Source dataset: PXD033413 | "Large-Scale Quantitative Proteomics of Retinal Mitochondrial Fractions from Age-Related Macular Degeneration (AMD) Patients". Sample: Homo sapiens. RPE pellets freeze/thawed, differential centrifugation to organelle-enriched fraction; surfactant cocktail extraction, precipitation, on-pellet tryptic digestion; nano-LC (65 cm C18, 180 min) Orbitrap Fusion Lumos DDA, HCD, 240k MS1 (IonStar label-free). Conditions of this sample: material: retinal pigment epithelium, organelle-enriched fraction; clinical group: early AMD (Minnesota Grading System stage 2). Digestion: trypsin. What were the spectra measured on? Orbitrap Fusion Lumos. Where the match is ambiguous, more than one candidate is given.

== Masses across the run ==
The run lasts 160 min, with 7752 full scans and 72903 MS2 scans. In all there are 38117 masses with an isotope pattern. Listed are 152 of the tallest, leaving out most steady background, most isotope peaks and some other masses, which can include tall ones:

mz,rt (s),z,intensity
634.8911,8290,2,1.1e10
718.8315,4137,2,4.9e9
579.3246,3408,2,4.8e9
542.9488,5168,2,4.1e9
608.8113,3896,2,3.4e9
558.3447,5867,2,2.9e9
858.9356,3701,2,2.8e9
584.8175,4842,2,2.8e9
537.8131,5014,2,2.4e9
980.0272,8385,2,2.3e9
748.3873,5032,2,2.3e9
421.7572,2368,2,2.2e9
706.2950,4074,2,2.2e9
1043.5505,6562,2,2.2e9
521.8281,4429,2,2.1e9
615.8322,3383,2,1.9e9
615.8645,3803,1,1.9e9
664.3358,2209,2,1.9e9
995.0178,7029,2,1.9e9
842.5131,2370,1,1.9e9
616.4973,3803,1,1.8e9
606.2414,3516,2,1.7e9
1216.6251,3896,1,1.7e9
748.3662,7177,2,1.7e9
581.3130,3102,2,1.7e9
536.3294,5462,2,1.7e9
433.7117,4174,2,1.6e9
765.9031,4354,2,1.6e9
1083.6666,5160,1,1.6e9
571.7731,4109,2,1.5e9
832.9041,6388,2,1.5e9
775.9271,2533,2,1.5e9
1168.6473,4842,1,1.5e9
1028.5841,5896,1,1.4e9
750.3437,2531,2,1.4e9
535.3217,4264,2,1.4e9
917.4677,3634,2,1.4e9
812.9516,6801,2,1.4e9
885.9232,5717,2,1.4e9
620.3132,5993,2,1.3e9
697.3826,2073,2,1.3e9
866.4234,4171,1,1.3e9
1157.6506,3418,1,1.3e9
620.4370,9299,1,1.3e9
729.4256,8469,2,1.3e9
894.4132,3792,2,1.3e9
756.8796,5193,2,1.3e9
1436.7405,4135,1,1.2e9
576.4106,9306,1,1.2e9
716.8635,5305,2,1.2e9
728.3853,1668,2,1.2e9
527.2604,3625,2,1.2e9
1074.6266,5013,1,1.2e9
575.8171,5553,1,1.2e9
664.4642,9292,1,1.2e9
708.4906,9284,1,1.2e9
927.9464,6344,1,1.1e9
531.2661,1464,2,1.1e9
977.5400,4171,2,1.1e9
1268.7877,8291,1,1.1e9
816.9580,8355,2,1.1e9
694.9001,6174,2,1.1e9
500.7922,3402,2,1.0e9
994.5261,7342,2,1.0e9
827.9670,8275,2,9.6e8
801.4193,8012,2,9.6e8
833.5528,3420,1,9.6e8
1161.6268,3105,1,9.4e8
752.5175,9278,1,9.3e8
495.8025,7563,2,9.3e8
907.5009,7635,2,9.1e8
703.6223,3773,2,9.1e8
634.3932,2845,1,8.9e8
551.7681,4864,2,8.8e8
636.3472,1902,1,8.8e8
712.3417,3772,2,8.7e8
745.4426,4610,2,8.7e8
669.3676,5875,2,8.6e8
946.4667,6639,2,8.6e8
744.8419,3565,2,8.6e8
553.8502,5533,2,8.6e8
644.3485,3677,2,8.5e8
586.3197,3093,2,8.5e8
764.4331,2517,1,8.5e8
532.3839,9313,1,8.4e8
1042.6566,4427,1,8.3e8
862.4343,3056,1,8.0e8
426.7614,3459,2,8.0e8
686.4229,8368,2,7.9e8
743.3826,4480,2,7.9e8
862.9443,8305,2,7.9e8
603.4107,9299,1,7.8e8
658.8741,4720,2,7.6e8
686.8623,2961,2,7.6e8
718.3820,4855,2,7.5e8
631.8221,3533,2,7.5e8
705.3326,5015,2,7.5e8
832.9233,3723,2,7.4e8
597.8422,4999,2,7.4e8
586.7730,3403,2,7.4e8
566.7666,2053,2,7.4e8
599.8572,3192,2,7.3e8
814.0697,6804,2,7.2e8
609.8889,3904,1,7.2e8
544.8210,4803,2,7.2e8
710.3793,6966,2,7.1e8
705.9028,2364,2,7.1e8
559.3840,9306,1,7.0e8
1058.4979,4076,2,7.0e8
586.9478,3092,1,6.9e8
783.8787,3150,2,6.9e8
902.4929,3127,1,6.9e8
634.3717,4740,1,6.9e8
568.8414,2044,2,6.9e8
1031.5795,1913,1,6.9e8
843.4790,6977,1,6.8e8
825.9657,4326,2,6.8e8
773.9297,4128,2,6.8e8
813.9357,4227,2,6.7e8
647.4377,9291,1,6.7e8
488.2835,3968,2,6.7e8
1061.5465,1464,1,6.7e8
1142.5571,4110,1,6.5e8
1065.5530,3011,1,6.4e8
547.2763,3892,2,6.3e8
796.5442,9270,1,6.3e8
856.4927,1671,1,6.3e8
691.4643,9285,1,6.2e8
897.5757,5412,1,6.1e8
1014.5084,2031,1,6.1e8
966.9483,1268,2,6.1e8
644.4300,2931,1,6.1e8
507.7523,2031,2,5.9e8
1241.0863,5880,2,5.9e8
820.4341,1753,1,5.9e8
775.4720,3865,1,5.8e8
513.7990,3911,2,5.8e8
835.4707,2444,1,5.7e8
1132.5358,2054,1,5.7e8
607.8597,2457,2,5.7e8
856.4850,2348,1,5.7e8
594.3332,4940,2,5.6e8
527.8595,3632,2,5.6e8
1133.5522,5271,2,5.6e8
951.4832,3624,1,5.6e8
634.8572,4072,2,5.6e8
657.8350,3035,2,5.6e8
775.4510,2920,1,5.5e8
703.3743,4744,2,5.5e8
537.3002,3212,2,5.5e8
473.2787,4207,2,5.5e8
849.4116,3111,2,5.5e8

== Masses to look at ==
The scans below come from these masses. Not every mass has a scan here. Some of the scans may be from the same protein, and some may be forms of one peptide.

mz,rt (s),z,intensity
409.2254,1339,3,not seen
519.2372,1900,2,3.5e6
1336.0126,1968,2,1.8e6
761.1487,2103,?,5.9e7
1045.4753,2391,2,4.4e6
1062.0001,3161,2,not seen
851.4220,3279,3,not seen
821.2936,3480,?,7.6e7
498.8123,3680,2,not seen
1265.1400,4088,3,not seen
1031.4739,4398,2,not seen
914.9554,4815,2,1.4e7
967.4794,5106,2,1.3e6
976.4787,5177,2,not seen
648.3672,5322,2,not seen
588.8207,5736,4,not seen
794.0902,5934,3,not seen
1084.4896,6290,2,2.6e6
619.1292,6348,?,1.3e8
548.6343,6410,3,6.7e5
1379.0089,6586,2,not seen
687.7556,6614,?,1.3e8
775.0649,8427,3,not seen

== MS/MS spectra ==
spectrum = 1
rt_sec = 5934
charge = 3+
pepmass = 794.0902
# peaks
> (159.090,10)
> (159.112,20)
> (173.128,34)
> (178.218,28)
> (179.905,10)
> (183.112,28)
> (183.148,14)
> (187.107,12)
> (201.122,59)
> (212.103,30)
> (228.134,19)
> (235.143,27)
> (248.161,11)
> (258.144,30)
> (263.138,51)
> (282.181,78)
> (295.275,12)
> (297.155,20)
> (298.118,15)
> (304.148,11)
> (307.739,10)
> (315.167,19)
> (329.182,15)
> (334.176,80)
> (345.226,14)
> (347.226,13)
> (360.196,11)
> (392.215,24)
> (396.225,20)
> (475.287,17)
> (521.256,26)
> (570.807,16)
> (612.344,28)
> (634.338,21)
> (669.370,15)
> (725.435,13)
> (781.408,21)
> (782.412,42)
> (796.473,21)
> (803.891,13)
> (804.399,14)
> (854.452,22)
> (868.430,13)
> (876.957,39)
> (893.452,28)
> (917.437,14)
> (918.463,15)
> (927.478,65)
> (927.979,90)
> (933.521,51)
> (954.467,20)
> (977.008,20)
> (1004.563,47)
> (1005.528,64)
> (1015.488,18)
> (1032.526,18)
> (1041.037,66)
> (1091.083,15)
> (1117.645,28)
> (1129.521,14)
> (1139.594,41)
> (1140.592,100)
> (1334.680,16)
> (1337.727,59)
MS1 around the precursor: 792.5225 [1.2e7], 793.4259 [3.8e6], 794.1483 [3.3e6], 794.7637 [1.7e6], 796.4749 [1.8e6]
Interpreted peaks:
y2 248.161
y3 347.226
y4 475.287
y5 612.344
y6 725.435
y7 796.473
y8 933.521
y9 1004.563
y10 1117.645
y12 1337.727
y12(2+) 669.370
y16(2+) 876.957
y17(2+) 927.478
y18(2+) 977.008
y19(2+) 1005.528
y20(2+) 1041.037
b2 201.122
y16-NH3(2+) 868.430
y17-H2O(2+) 918.463
y20-NH3(2+) 1032.526
b2-H2O 183.112
b3-H2O 282.181
a2 173.128
internal SV-CO 159.112
internal SV 187.107
internal QV 228.134
internal SVA 258.144
internal SVAG 315.167
internal QVT 329.182
internal GYL 334.176
y17(2+) 13C 927.979
Peptide matches:
* ISVAGVTS[+27.9949]SNVGYLAHAIHQVTK | weak, 45%
* ISVAGVTSS[+27.9949]NVGYLAHAIHQVTK | weak, 45%
* none of these | very weak, 10%
Same sequence; the site is what is uncertain.
Source protein: Aspartate aminotransferase, mitochondrial (GOT2, P00505)

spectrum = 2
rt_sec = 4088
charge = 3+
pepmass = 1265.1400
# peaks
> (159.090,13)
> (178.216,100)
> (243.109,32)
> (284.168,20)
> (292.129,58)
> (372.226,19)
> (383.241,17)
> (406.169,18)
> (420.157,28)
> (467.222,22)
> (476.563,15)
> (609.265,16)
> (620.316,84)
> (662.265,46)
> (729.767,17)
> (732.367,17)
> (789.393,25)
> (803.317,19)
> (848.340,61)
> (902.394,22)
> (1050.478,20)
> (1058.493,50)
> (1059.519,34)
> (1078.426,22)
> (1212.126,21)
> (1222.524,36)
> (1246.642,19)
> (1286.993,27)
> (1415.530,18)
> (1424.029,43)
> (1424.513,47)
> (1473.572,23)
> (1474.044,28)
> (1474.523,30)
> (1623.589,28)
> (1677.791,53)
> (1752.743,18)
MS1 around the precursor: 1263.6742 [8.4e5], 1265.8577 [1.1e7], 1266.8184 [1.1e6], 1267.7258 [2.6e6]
Interpreted peaks:
y2 284.168
y3 383.241
y6 732.367
y7 789.393
y11 1222.524
y19(2+) 1078.426
y25(2+) 1424.029
y26(2+) 1473.572
y28(2+) 1623.589
b3 420.157
b5 662.265
b6 848.340
internal YQN 406.169
W immonium 159.090
Peptide matches:
* C[+39.9949]IYQNWVC[+57.0215]DGEDDC[+57.0215]KDNGDEDGC[+57.0215]ESGPHDVHK | weak, 40%
* none of these | weak, 60%
Source protein: Low-density lipoprotein receptor-related protein 2 (LRP2, P98164), if the peptide is right

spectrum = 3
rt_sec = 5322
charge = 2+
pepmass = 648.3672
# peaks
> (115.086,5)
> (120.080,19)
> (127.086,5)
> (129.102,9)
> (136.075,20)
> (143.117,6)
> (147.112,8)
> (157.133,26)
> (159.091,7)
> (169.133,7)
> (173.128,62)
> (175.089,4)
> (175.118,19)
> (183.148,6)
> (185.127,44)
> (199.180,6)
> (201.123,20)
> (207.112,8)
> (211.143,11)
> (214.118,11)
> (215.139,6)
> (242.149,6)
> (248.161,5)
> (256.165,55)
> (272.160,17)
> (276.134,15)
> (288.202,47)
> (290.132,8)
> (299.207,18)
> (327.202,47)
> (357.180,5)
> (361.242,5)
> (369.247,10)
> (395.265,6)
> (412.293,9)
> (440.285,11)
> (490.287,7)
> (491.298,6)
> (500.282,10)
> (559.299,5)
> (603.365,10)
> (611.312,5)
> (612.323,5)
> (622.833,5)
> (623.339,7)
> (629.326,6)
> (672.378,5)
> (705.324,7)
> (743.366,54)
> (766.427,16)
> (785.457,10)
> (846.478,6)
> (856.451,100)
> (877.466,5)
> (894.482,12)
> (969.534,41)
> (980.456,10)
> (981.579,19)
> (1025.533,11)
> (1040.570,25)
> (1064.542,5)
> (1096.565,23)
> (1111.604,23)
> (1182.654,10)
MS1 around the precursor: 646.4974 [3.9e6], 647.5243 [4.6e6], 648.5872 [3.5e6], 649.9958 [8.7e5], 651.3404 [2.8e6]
Interpreted peaks:
y1 175.118
y2 288.202
y4 500.282
y5 629.326
y6 743.366
y7 856.451
y8 969.534
y9 1040.570
y10 1111.604
y11 1182.654
b2 185.127
b3 256.165
b4 327.202
b5 440.285
y5-H2O 611.312
a2 157.133
a4 299.207
a5 412.293
internal AAA 214.118
internal AAIL 369.247
Peptide matches:
* IAAAILNT[+27.9949]PDLR | strong, 90%
Source protein: Aspartate aminotransferase, mitochondrial (GOT2, P00505)

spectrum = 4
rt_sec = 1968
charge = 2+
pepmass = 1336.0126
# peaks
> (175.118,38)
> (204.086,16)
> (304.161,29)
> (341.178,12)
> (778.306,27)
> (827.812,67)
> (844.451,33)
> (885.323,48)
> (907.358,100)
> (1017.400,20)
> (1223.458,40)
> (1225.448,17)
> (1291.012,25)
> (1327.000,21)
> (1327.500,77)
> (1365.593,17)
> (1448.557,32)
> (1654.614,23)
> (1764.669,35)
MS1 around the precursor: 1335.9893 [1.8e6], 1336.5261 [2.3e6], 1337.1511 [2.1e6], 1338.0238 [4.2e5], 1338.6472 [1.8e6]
Interpreted peaks:
y1 175.118
y2 304.161
y6 778.306
y7 907.358
y10 1223.458
y13 1654.614
y13(2+) 827.812
y14(2+) 885.323
b9 1017.400
b12 1448.557
b15 1764.669
precursor-H2O(2+) 1327.000
precursor-NH3(2+) 1327.500
Peptide matches:
* WAVC[+57.0215]NGVDDC[+57.0215]RDNSDEQGC[+57.0215]EER | strong, 90%
Source protein: Low-density lipoprotein receptor-related protein 2 (LRP2, P98164)

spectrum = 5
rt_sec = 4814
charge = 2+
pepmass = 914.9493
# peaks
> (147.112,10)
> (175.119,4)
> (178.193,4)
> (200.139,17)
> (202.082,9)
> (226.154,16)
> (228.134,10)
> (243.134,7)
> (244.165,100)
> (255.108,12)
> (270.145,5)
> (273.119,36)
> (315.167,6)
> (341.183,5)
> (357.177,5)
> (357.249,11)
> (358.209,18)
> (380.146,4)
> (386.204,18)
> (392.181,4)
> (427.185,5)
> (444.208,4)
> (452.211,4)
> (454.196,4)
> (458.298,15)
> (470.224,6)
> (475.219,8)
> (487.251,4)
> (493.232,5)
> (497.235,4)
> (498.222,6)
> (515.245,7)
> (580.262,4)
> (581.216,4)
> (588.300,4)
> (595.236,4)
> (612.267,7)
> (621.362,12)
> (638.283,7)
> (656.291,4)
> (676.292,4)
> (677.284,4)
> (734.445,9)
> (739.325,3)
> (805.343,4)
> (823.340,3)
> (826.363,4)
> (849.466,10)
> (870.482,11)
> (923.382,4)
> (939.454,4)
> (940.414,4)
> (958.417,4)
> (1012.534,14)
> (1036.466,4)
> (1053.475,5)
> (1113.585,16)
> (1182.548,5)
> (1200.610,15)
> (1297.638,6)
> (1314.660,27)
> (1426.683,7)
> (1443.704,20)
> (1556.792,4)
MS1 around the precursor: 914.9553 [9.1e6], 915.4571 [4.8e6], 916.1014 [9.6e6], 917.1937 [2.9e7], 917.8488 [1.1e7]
Interpreted peaks:
y1 147.112
y2 244.165
y3 357.249
y4 458.298
y5 621.362
y6 734.445
y7 849.466
y8 1012.534
y9 1113.585
y10 1200.610
y11 1314.660
y12 1443.704
y13 1556.792
b3 273.119
b4 386.204
b5 515.245
y2-H2O 226.154
y11-NH3 1297.638
y12-NH3 1426.683
b3-H2O 255.108
b5-H2O 497.235
b5-NH3 498.222
b6-NH3 612.267
a4 358.209
a5 487.251
internal NL-CO 200.139
internal SN 202.082
internal NL 228.134
internal LE 243.134
internal SNL 315.167
internal NLE 357.177
internal TYD 380.146
internal YDL 392.181
internal SNLE 444.208
internal TYDL 493.232
Peptide matches:
* ASNLENSTYDLYTIPK | very strong, 99%
Source protein: Coatomer subunit alpha (COPA, P53621)

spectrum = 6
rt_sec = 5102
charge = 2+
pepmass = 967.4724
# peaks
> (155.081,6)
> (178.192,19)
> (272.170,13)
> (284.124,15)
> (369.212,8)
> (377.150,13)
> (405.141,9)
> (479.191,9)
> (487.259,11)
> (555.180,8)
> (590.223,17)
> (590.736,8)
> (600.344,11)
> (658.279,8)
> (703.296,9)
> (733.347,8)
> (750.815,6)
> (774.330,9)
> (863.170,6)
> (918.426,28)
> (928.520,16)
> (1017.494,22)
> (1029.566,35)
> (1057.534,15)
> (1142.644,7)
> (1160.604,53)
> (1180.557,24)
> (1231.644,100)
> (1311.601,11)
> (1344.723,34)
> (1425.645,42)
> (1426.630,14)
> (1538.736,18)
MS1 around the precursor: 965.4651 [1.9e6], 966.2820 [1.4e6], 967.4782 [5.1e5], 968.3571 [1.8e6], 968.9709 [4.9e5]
Interpreted peaks:
y2 272.170
y4 487.259
y5 600.344
y8 928.520
y9 1029.566
y10 1160.604
y11 1231.644
y12 1344.723
b4 405.141
b6 590.223
b7 703.296
b8 774.330
Peptide matches:
* YD[-18.0106]GSGQIAMTTNLLSQPR | moderate, 70%
* YDGS[-18.0106]GQIAMTTNLLSQPR | very weak, 15%
* none of these | very weak, 15%
Same sequence; the site is what is uncertain.
Source protein: Low-density lipoprotein receptor-related protein 2 (LRP2, P98164)

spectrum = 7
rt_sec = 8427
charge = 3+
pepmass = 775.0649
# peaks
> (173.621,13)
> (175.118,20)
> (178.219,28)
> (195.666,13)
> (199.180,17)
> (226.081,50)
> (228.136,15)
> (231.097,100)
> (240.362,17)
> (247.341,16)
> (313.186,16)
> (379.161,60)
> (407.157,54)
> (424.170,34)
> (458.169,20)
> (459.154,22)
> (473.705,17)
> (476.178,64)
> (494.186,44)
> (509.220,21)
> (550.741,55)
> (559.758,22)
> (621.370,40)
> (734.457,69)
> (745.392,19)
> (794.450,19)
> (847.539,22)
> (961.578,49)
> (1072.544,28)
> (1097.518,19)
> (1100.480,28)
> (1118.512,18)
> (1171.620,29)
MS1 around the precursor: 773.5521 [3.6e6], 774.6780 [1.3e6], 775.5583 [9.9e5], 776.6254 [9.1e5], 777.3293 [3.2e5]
Interpreted peaks:
y1 175.118
y5 621.370
y6 734.457
y7 847.539
y8 961.578
b8(2+) 424.170
b9(2+) 473.705
b10(2+) 509.220
b11-H2O 1100.480
b11-H2O(2+) 550.741
Peptide matches:
* TSGHDHPDVATMLNILALVYR | strong, 90%
Source protein: Kinesin light chain 1 (KLC1, Q07866) (or a close relative)

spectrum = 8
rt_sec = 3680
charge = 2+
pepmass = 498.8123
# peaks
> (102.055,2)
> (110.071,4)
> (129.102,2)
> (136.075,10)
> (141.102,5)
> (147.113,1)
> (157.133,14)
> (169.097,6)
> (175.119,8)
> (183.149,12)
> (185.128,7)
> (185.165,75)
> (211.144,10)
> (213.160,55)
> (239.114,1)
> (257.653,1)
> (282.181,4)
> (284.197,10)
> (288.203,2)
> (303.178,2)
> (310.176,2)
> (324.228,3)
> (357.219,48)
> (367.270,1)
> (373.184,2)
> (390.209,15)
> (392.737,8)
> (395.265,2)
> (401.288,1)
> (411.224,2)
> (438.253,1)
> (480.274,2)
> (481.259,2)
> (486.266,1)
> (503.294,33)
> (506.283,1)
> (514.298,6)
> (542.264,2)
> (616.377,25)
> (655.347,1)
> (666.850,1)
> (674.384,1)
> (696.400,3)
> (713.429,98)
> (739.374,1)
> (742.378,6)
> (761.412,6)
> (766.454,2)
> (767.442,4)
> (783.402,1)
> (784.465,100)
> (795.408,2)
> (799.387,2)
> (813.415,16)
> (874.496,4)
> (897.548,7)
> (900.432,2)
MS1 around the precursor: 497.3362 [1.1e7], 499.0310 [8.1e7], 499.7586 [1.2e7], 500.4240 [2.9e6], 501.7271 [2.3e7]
Interpreted peaks:
y1 175.119
y2 303.178
y3 390.209
y4 503.294
y5 616.377
y6 713.429
y6(2+) 357.219
y7 784.465
y7(2+) 392.737
y8 897.548
b2 213.160
b3 284.197
y3-NH3 373.184
y4-NH3 486.266
y6-NH3 696.400
y7-H2O 766.454
y7-NH3 767.442
a2 185.165
internal AP-CO 141.102
internal IA-CO 157.133
internal AP 169.097
internal PL-CO 183.149
internal IA 185.128
internal PL 211.144
internal IAP 282.181
internal PLL 324.228
internal IAPL 395.265
Peptide matches:
* VIAPLLSQR | very strong, 99%
Source protein: Inward rectifier potassium channel 13 (KCNJ13, O60928)

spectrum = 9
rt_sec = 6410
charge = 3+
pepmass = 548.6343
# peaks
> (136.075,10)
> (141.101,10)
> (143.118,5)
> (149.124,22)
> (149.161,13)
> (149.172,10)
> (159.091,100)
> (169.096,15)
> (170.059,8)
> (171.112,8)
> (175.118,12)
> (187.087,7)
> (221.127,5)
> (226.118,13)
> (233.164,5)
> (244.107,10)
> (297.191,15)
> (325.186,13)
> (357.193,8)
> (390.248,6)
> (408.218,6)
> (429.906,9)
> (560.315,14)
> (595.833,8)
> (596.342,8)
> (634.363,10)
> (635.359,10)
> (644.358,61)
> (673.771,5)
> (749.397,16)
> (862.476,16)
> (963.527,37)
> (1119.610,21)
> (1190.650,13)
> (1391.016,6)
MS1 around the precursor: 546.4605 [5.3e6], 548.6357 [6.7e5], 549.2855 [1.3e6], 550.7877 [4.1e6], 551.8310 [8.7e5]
Interpreted peaks:
y1 175.118
y3 390.248
y5 634.363
y6 749.397
y7 862.476
y8 963.527
y10 1119.610
y10(2+) 560.315
y11 1190.650
y11(2+) 595.833
y12(2+) 644.358
y12(3+) 429.906
b2 171.112
b3 357.193
y12-H2O(2+) 635.359
a2 143.118
internal PA-CO 141.101
internal PA 169.096
internal PAG 226.118
internal GW 244.107
internal PAGV 325.186
W immonium 159.091
Peptide matches:
* LGWPAGVTLDMISKR | very strong, 99%
Source protein: Low-density lipoprotein receptor-related protein 2 (LRP2, P98164)

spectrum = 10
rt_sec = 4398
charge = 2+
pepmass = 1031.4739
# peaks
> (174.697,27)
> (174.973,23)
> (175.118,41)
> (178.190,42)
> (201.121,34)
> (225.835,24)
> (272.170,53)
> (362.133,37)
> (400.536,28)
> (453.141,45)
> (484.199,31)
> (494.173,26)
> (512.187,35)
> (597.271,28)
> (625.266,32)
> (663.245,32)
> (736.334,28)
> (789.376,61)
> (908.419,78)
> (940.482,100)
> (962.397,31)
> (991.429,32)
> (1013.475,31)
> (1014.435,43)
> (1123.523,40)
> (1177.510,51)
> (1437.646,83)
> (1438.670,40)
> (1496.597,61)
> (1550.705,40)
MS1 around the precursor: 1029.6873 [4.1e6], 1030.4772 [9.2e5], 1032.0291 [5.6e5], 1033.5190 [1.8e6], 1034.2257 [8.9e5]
Interpreted peaks:
y1 175.118
y2 272.170
y6 789.376
y8 991.429
y9 1177.510
y11 1437.646
b4 512.187
b5 625.266
b4-H2O 494.173
a5 597.271
Peptide matches:
* MNEHLLFWSDWGHHPR | strong, 90%
Source protein: Low-density lipoprotein receptor-related protein 2 (LRP2, P98164)

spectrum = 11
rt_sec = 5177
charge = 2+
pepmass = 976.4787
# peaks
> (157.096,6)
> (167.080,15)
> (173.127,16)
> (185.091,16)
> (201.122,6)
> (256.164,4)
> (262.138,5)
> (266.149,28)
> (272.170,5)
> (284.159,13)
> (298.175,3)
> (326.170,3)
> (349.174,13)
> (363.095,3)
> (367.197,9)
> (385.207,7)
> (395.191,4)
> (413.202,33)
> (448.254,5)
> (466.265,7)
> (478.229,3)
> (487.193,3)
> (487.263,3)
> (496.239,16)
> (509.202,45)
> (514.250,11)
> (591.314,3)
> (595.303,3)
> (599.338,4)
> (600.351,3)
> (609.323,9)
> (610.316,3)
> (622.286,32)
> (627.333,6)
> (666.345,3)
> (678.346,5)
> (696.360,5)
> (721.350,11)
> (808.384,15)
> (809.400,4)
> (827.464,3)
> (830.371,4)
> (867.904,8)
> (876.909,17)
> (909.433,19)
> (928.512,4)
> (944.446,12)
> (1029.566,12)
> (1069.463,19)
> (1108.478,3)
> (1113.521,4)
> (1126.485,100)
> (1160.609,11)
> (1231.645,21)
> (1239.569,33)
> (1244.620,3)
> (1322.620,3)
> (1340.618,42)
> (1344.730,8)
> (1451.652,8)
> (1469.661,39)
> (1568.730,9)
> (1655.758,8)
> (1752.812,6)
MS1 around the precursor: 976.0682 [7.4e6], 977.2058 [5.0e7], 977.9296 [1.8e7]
Interpreted peaks:
y2 272.170
y4 487.263
y5 600.351
y7 827.464
y8 928.512
y9 1029.566
y10 1160.609
y11 1231.645
y12 1344.730
b11-NH3 1108.478
Peptide matches:
* YDGSGQIAMTTNLLSQPR | strong, 90%
Source protein: Low-density lipoprotein receptor-related protein 2 (LRP2, P98164)
Another precursor seems to contribute: SLPSVETLGC[+57.0215]TSVIC[+57.0215]SDK [z=2] - b2 201.122, y2 262.138, b3 298.175, y3 349.174, b4 385.207, y4 509.202, y5 622.286, y6 721.350, y7 808.384, y8 909.433, y9 1069.463, y10 1126.485, y11 1239.569, y12 1340.618, y13 1469.661, y14 1568.730, y15 1655.758, y16 1752.812

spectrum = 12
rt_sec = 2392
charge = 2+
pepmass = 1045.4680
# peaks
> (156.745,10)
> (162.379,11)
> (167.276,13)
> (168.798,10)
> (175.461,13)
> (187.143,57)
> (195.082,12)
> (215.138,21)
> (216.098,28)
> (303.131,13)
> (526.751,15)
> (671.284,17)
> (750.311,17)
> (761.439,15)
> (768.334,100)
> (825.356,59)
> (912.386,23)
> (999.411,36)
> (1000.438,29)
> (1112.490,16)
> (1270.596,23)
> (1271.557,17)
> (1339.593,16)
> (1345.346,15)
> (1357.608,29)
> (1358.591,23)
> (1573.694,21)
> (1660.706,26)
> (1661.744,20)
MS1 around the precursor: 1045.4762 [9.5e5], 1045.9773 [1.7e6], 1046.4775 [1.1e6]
Interpreted peaks:
y6 671.284
y7 768.334
y8 825.356
y9 912.386
y10 999.411
y11 1112.490
y13 1270.596
y14 1357.608
y16 1573.694
y17 1660.706
b2 215.138
y7-H2O 750.311
y14-H2O 1339.593
a2 187.143
internal SQ 216.098
internal SQS 303.131
Peptide matches:
* TLSQSSESGTLSSGPPGHTME | very strong, 99%
Source protein: Protein NDRG2 (NDRG2, Q9UN36)

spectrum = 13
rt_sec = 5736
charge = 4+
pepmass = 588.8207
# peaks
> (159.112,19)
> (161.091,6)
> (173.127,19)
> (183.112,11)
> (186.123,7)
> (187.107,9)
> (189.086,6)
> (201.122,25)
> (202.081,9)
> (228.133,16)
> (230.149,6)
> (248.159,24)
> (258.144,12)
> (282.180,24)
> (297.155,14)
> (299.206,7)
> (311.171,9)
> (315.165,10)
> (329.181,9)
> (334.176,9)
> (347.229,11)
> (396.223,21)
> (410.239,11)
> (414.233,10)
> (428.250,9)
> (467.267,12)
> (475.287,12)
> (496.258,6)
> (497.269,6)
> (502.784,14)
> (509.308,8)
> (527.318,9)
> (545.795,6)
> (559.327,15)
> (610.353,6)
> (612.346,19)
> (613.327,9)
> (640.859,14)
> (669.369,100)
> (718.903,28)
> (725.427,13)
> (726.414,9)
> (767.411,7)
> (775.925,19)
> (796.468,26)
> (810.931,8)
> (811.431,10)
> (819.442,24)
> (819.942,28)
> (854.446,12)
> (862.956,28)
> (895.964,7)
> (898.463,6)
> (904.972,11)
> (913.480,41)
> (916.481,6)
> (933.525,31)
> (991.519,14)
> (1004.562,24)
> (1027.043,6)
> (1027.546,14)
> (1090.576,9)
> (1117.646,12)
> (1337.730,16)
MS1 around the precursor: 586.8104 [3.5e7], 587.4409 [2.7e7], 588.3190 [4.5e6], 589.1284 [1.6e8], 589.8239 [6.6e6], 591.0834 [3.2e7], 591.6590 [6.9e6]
Interpreted peaks:
y2 248.159
y3 347.229
y4 475.287
y5 612.346
y6 725.427
y7 796.468
y8 933.525
y8(2+) 467.267
y9 1004.562
y9(2+) 502.784
y10 1117.646
y10(2+) 559.327
y11(2+) 640.859
y12 1337.730
y12(2+) 669.369
y13(2+) 718.903
y14(2+) 775.925
y15(2+) 819.442
y16(2+) 862.956
y17(2+) 913.480
y19(2+) 991.519
y20(2+) 1027.043
b2 201.122
b5 428.250
b6 527.318
b10 916.481
y2-H2O 230.149
y14-NH3(2+) 767.411
y15-NH3(2+) 810.931
y16-NH3(2+) 854.446
y17-NH3(2+) 904.972
b2-H2O 183.112
b3-H2O 282.180
b5-H2O 410.239
b6-H2O 509.308
b7-H2O 610.353
b10-H2O 898.463
a2 173.127
internal SV-CO 159.112
internal TS-CO 161.091
internal SV 187.107
internal TS 189.086
internal SN 202.081
internal QV 228.133
internal SVA 258.144
internal QVT-H2O 311.171
internal SVAG 315.165
internal QVT 329.181
internal GYL 334.176
y15-NH3(2+) 13C 811.431
y15(2+) 13C 819.942
Peptide matches:
* ISVAGVTSSNVGYLAHAIHQVTK | very strong, 99%
Source protein: Aspartate aminotransferase, mitochondrial (GOT2, P00505)

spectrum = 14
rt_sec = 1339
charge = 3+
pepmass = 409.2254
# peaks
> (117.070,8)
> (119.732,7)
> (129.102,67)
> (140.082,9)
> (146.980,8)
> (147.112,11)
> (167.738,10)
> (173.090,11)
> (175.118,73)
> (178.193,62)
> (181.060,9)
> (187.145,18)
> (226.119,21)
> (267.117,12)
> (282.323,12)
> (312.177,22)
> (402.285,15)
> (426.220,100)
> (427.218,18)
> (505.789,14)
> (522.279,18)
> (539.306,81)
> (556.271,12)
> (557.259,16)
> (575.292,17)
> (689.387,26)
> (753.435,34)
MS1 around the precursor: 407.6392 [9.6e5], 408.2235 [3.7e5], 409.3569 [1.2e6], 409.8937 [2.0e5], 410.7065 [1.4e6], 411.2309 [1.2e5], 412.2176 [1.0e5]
Interpreted peaks:
y1 175.118
y2 312.177
y3 426.220
y4 539.306
y6 753.435
y8(2+) 505.789
y4-NH3 522.279
b5-H2O 556.271
b5-NH3 557.259
Peptide matches:
* TNKETIINHR | very strong, 99%
Source protein: Low-density lipoprotein receptor-related protein 2 (LRP2, P98164)

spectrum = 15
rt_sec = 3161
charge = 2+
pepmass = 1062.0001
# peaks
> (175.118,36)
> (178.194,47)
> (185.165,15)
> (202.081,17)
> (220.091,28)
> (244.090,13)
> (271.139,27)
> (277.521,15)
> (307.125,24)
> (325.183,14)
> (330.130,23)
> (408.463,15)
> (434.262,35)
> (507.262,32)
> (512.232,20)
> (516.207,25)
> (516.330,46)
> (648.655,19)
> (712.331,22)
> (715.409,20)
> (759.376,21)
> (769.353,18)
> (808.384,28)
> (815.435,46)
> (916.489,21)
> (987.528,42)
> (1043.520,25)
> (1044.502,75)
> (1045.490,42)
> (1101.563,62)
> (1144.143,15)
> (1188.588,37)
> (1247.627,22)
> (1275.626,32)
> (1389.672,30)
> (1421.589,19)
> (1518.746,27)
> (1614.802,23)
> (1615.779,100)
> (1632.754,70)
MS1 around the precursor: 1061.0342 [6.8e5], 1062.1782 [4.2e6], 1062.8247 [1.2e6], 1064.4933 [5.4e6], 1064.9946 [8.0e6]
Interpreted peaks:
y2 220.091
y3 307.125
b4 516.330
b7 815.435
b8 916.489
b9 987.528
b10 1101.563
b11 1188.588
b12 1275.626
b13 1389.672
b14(2+) 759.376
b15 1632.754
y2-H2O 202.081
b15-NH3(2+) 808.384
a2 185.165
a12 1247.627
internal QD 244.090
Peptide matches:
* VLFRPSDTANSSNQDALSSN | very strong, 99%
Source protein: ER membrane protein complex subunit 5 (MMGT1, Q8N4V1)

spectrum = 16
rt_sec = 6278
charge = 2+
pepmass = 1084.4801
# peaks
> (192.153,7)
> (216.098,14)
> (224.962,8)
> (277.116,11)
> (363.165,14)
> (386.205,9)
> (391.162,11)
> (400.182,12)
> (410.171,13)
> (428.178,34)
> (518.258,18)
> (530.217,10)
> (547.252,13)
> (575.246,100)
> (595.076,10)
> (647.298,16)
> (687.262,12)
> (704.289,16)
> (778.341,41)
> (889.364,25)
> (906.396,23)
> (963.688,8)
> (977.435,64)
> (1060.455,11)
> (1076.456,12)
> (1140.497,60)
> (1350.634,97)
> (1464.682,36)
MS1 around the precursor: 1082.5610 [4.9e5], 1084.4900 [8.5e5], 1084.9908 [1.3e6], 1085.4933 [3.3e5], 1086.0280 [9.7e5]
Interpreted peaks:
y4 518.258
y5 647.298
y6 778.341
y7 906.396
y8 977.435
y9 1140.497
y11 1350.634
y12 1464.682
b4 428.178
b5 575.246
b6 704.289
y3-H2O 386.205
y7-NH3 889.364
b4-H2O 410.171
b6-NH3 687.262
a4 400.182
a5 547.252
internal TN 216.098
internal FE 277.116
internal TNF 363.165
internal NFE 391.162
Peptide matches:
* [-17.0265]-QTTNFENPIYAQMENEQK | very strong, 99%
Source protein: Low-density lipoprotein receptor-related protein 2 (LRP2, P98164)

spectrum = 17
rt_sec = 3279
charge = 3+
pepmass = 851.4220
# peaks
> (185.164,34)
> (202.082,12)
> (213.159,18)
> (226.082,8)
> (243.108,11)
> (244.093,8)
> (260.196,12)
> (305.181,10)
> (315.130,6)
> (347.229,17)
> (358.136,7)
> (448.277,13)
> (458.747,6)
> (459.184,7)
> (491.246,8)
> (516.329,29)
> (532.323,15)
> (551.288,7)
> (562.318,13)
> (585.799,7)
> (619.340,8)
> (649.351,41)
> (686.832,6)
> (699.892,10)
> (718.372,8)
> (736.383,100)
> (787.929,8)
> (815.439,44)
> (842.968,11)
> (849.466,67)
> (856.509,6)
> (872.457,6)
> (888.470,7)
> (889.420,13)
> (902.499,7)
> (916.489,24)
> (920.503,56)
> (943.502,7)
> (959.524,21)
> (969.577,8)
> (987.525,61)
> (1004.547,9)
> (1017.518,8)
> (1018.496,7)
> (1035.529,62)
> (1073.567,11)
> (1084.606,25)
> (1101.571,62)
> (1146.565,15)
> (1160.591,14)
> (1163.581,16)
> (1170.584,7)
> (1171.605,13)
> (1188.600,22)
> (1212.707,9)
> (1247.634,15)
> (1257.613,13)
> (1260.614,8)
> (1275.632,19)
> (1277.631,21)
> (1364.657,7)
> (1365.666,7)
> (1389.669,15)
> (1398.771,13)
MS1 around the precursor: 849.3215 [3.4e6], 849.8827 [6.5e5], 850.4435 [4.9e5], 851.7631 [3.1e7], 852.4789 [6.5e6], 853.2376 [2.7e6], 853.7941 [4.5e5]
Against scan 15, this peptide measures about 429.26 Da heavier. Recurring here: that scan's b4, b7, b8, b9, b10, b11, b12 and b13. Moved by the same mass: that scan's y2 to 649.351 (y6 here), y3 to 736.383 (y7 here).
Interpreted peaks:
y2 260.196
y3 347.229
y4 448.277
y5 562.318
y6 649.351
y7 736.383
y8 849.466
y9 920.503
y10 1035.529
y11 1163.581
y12 1277.631
y13 1364.657
b2 213.159
b4 516.329
b7 815.439
b8 916.489
b8(2+) 458.747
b9 987.525
b10 1101.571
b10(2+) 551.288
b11 1188.600
b12 1275.632
b13 1389.669
y7-H2O 718.372
y9-H2O 902.499
y10-H2O 1017.518
y10-NH3 1018.496
y11-NH3 1146.565
y12-NH3 1260.614
b11-H2O 1170.584
b11-H2O(2+) 585.799
b12-H2O 1257.613
b13-NH3(2+) 686.832
a2 185.164
a9 959.524
a10 1073.567
a12 1247.634
internal NS 202.082
internal NQ 243.108
internal QD 244.093
internal QDA 315.130
internal NQD 358.136
y13 13C 1365.666
Peptide matches:
* VLFRPSDTANSSNQDALSSNTSLK | very strong, 99%
Source protein: ER membrane protein complex subunit 5 (MMGT1, Q8N4V1)

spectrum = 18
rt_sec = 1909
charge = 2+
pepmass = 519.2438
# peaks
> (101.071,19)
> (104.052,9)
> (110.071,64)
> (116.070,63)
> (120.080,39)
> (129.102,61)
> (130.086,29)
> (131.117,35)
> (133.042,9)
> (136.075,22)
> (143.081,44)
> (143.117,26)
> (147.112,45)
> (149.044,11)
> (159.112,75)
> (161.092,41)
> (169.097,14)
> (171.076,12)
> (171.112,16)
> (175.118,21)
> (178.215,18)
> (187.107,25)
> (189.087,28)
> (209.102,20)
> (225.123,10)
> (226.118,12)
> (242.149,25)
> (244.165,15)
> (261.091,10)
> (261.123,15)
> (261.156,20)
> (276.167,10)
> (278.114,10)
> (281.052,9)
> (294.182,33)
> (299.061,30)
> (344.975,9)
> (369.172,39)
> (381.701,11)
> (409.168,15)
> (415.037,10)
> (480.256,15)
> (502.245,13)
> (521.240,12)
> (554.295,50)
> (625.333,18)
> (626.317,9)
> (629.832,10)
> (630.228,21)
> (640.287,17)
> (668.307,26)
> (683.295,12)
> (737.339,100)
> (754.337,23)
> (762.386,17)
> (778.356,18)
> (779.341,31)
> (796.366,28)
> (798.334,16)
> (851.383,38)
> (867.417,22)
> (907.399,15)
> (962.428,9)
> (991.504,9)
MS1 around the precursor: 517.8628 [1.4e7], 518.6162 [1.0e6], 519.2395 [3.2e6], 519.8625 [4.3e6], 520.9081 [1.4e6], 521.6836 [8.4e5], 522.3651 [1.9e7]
Interpreted peaks:
y1 175.118
y4 480.256
y5 640.287
y6 737.339
y6(2+) 369.172
y7 851.383
b2 187.107
b2-H2O 169.097
a2 159.112
F immonium 120.080
C(cam) immonium 133.042
Peptide matches:
* SVNPC[+57.0215]AFSR | very strong, 99%
Source protein: Low-density lipoprotein receptor-related protein 2 (LRP2, P98164)

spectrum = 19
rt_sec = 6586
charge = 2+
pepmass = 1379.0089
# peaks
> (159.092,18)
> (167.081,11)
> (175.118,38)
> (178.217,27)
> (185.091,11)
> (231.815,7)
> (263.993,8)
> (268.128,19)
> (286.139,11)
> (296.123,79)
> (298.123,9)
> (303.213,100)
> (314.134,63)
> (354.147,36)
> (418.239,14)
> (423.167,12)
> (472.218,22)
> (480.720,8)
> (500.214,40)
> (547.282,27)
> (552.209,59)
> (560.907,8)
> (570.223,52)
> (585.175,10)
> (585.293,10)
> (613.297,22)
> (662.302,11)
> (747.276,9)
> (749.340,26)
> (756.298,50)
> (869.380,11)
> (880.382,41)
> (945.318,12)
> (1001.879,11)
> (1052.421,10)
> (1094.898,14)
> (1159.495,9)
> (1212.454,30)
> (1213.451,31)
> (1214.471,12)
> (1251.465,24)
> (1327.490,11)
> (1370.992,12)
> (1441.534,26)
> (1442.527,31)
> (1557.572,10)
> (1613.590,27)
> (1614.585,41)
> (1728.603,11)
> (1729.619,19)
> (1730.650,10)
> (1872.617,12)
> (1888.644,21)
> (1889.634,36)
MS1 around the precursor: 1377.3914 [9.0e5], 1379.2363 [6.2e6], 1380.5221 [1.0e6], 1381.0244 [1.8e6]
Interpreted peaks:
y1 175.118
y2 303.213
y3 418.239
y4 547.282
y5 662.302
y6 749.340
y7 880.382
y9 1052.421
y10 1212.454
y11 1327.490
y12 1441.534
y14 1613.590
y15 1728.603
y16 1888.644
b3 354.147
b5 570.223
b6 756.298
b7 869.380
b4-H2O 423.167
b5-H2O 552.209
internal PS-H2O 167.081
internal PS 185.091
internal PSE-H2O 296.123
internal PSE 314.134
internal PSEW 500.214
internal PSEWI 613.297
W immonium 159.092
y10 13C 1213.451
y12 13C 1442.527
y14 13C 1614.585
y15 13C 1729.619
y16 13C 1889.634
Peptide matches:
* C[+39.9949]IPSEWIC[+57.0215]DGDNDC[+57.0215]GDMSDEDKR | moderate, 70%
* none of these | very weak, 30%
Source protein: Low-density lipoprotein receptor-related protein 2 (LRP2, P98164), if the peptide is right

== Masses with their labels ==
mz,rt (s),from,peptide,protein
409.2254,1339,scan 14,TNKETIINHR,LRP2
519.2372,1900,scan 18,SVNPC[+57.0215]AFSR,LRP2
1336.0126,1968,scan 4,WAVC[+57.0215]NGVDDC[+57.0215]RDNSDEQGC[+57.0215]EER,LRP2
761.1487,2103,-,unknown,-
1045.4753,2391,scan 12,TLSQSSESGTLSSGPPGHTME,NDRG2
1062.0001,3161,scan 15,VLFRPSDTANSSNQDALSSN,MMGT1
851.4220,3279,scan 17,VLFRPSDTANSSNQDALSSNTSLK,MMGT1
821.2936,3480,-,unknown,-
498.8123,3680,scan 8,VIAPLLSQR,KCNJ13
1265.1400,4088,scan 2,C[+39.9949]IYQNWVC[+57.0215]DGEDDC[+57.0215]KDNGDEDGC[+57.0215]ESGPHDVHK (only a guess),"LRP2, if the peptide is right"
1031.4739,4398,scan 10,MNEHLLFWSDWGHHPR,LRP2
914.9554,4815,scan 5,ASNLENSTYDLYTIPK,COPA
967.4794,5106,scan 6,YD[-18.0106]GSGQIAMTTNLLSQPR (site uncertain),LRP2
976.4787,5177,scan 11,YDGSGQIAMTTNLLSQPR,LRP2
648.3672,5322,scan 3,IAAAILNT[+27.9949]PDLR,GOT2
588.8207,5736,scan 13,ISVAGVTSSNVGYLAHAIHQVTK,GOT2
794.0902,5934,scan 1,ISVAGVTS[+27.9949]SNVGYLAHAIHQVTK (site uncertain),GOT2
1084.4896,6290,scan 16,[-17.0265]-QTTNFENPIYAQMENEQK,LRP2
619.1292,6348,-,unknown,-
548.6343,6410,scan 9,LGWPAGVTLDMISKR,LRP2
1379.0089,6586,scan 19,C[+39.9949]IPSEWIC[+57.0215]DGDNDC[+57.0215]GDMSDEDKR (uncertain),"LRP2, if the peptide is right"
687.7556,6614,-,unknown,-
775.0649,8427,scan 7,TSGHDHPDVATMLNILALVYR,KLC1 (or a close relative)

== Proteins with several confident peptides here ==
- Scans 1, 3 and 13: 2 peptides of Aspartate aminotransferase, mitochondrial (GOT2, P00505). These scans cover residues 326-337 and 408-430 of its 430 residues.
- Scans 4, 6, 9, 10, 11, 14, 16 and 18: 7 peptides of Low-density lipoprotein receptor-related protein 2 (LRP2, P98164). These scans cover residues 556-570, 1563-1578, 1700-1708, 2621-2638, 3259-3268, 3696-3717 and 4589-4606 of its 4655 residues. Scans 2 and 19 may belong here too.
- Scans 15 and 17: 2 peptides of ER membrane protein complex subunit 5 (MMGT1, Q8N4V1). These scans cover residues 99-122 of its 131 residues.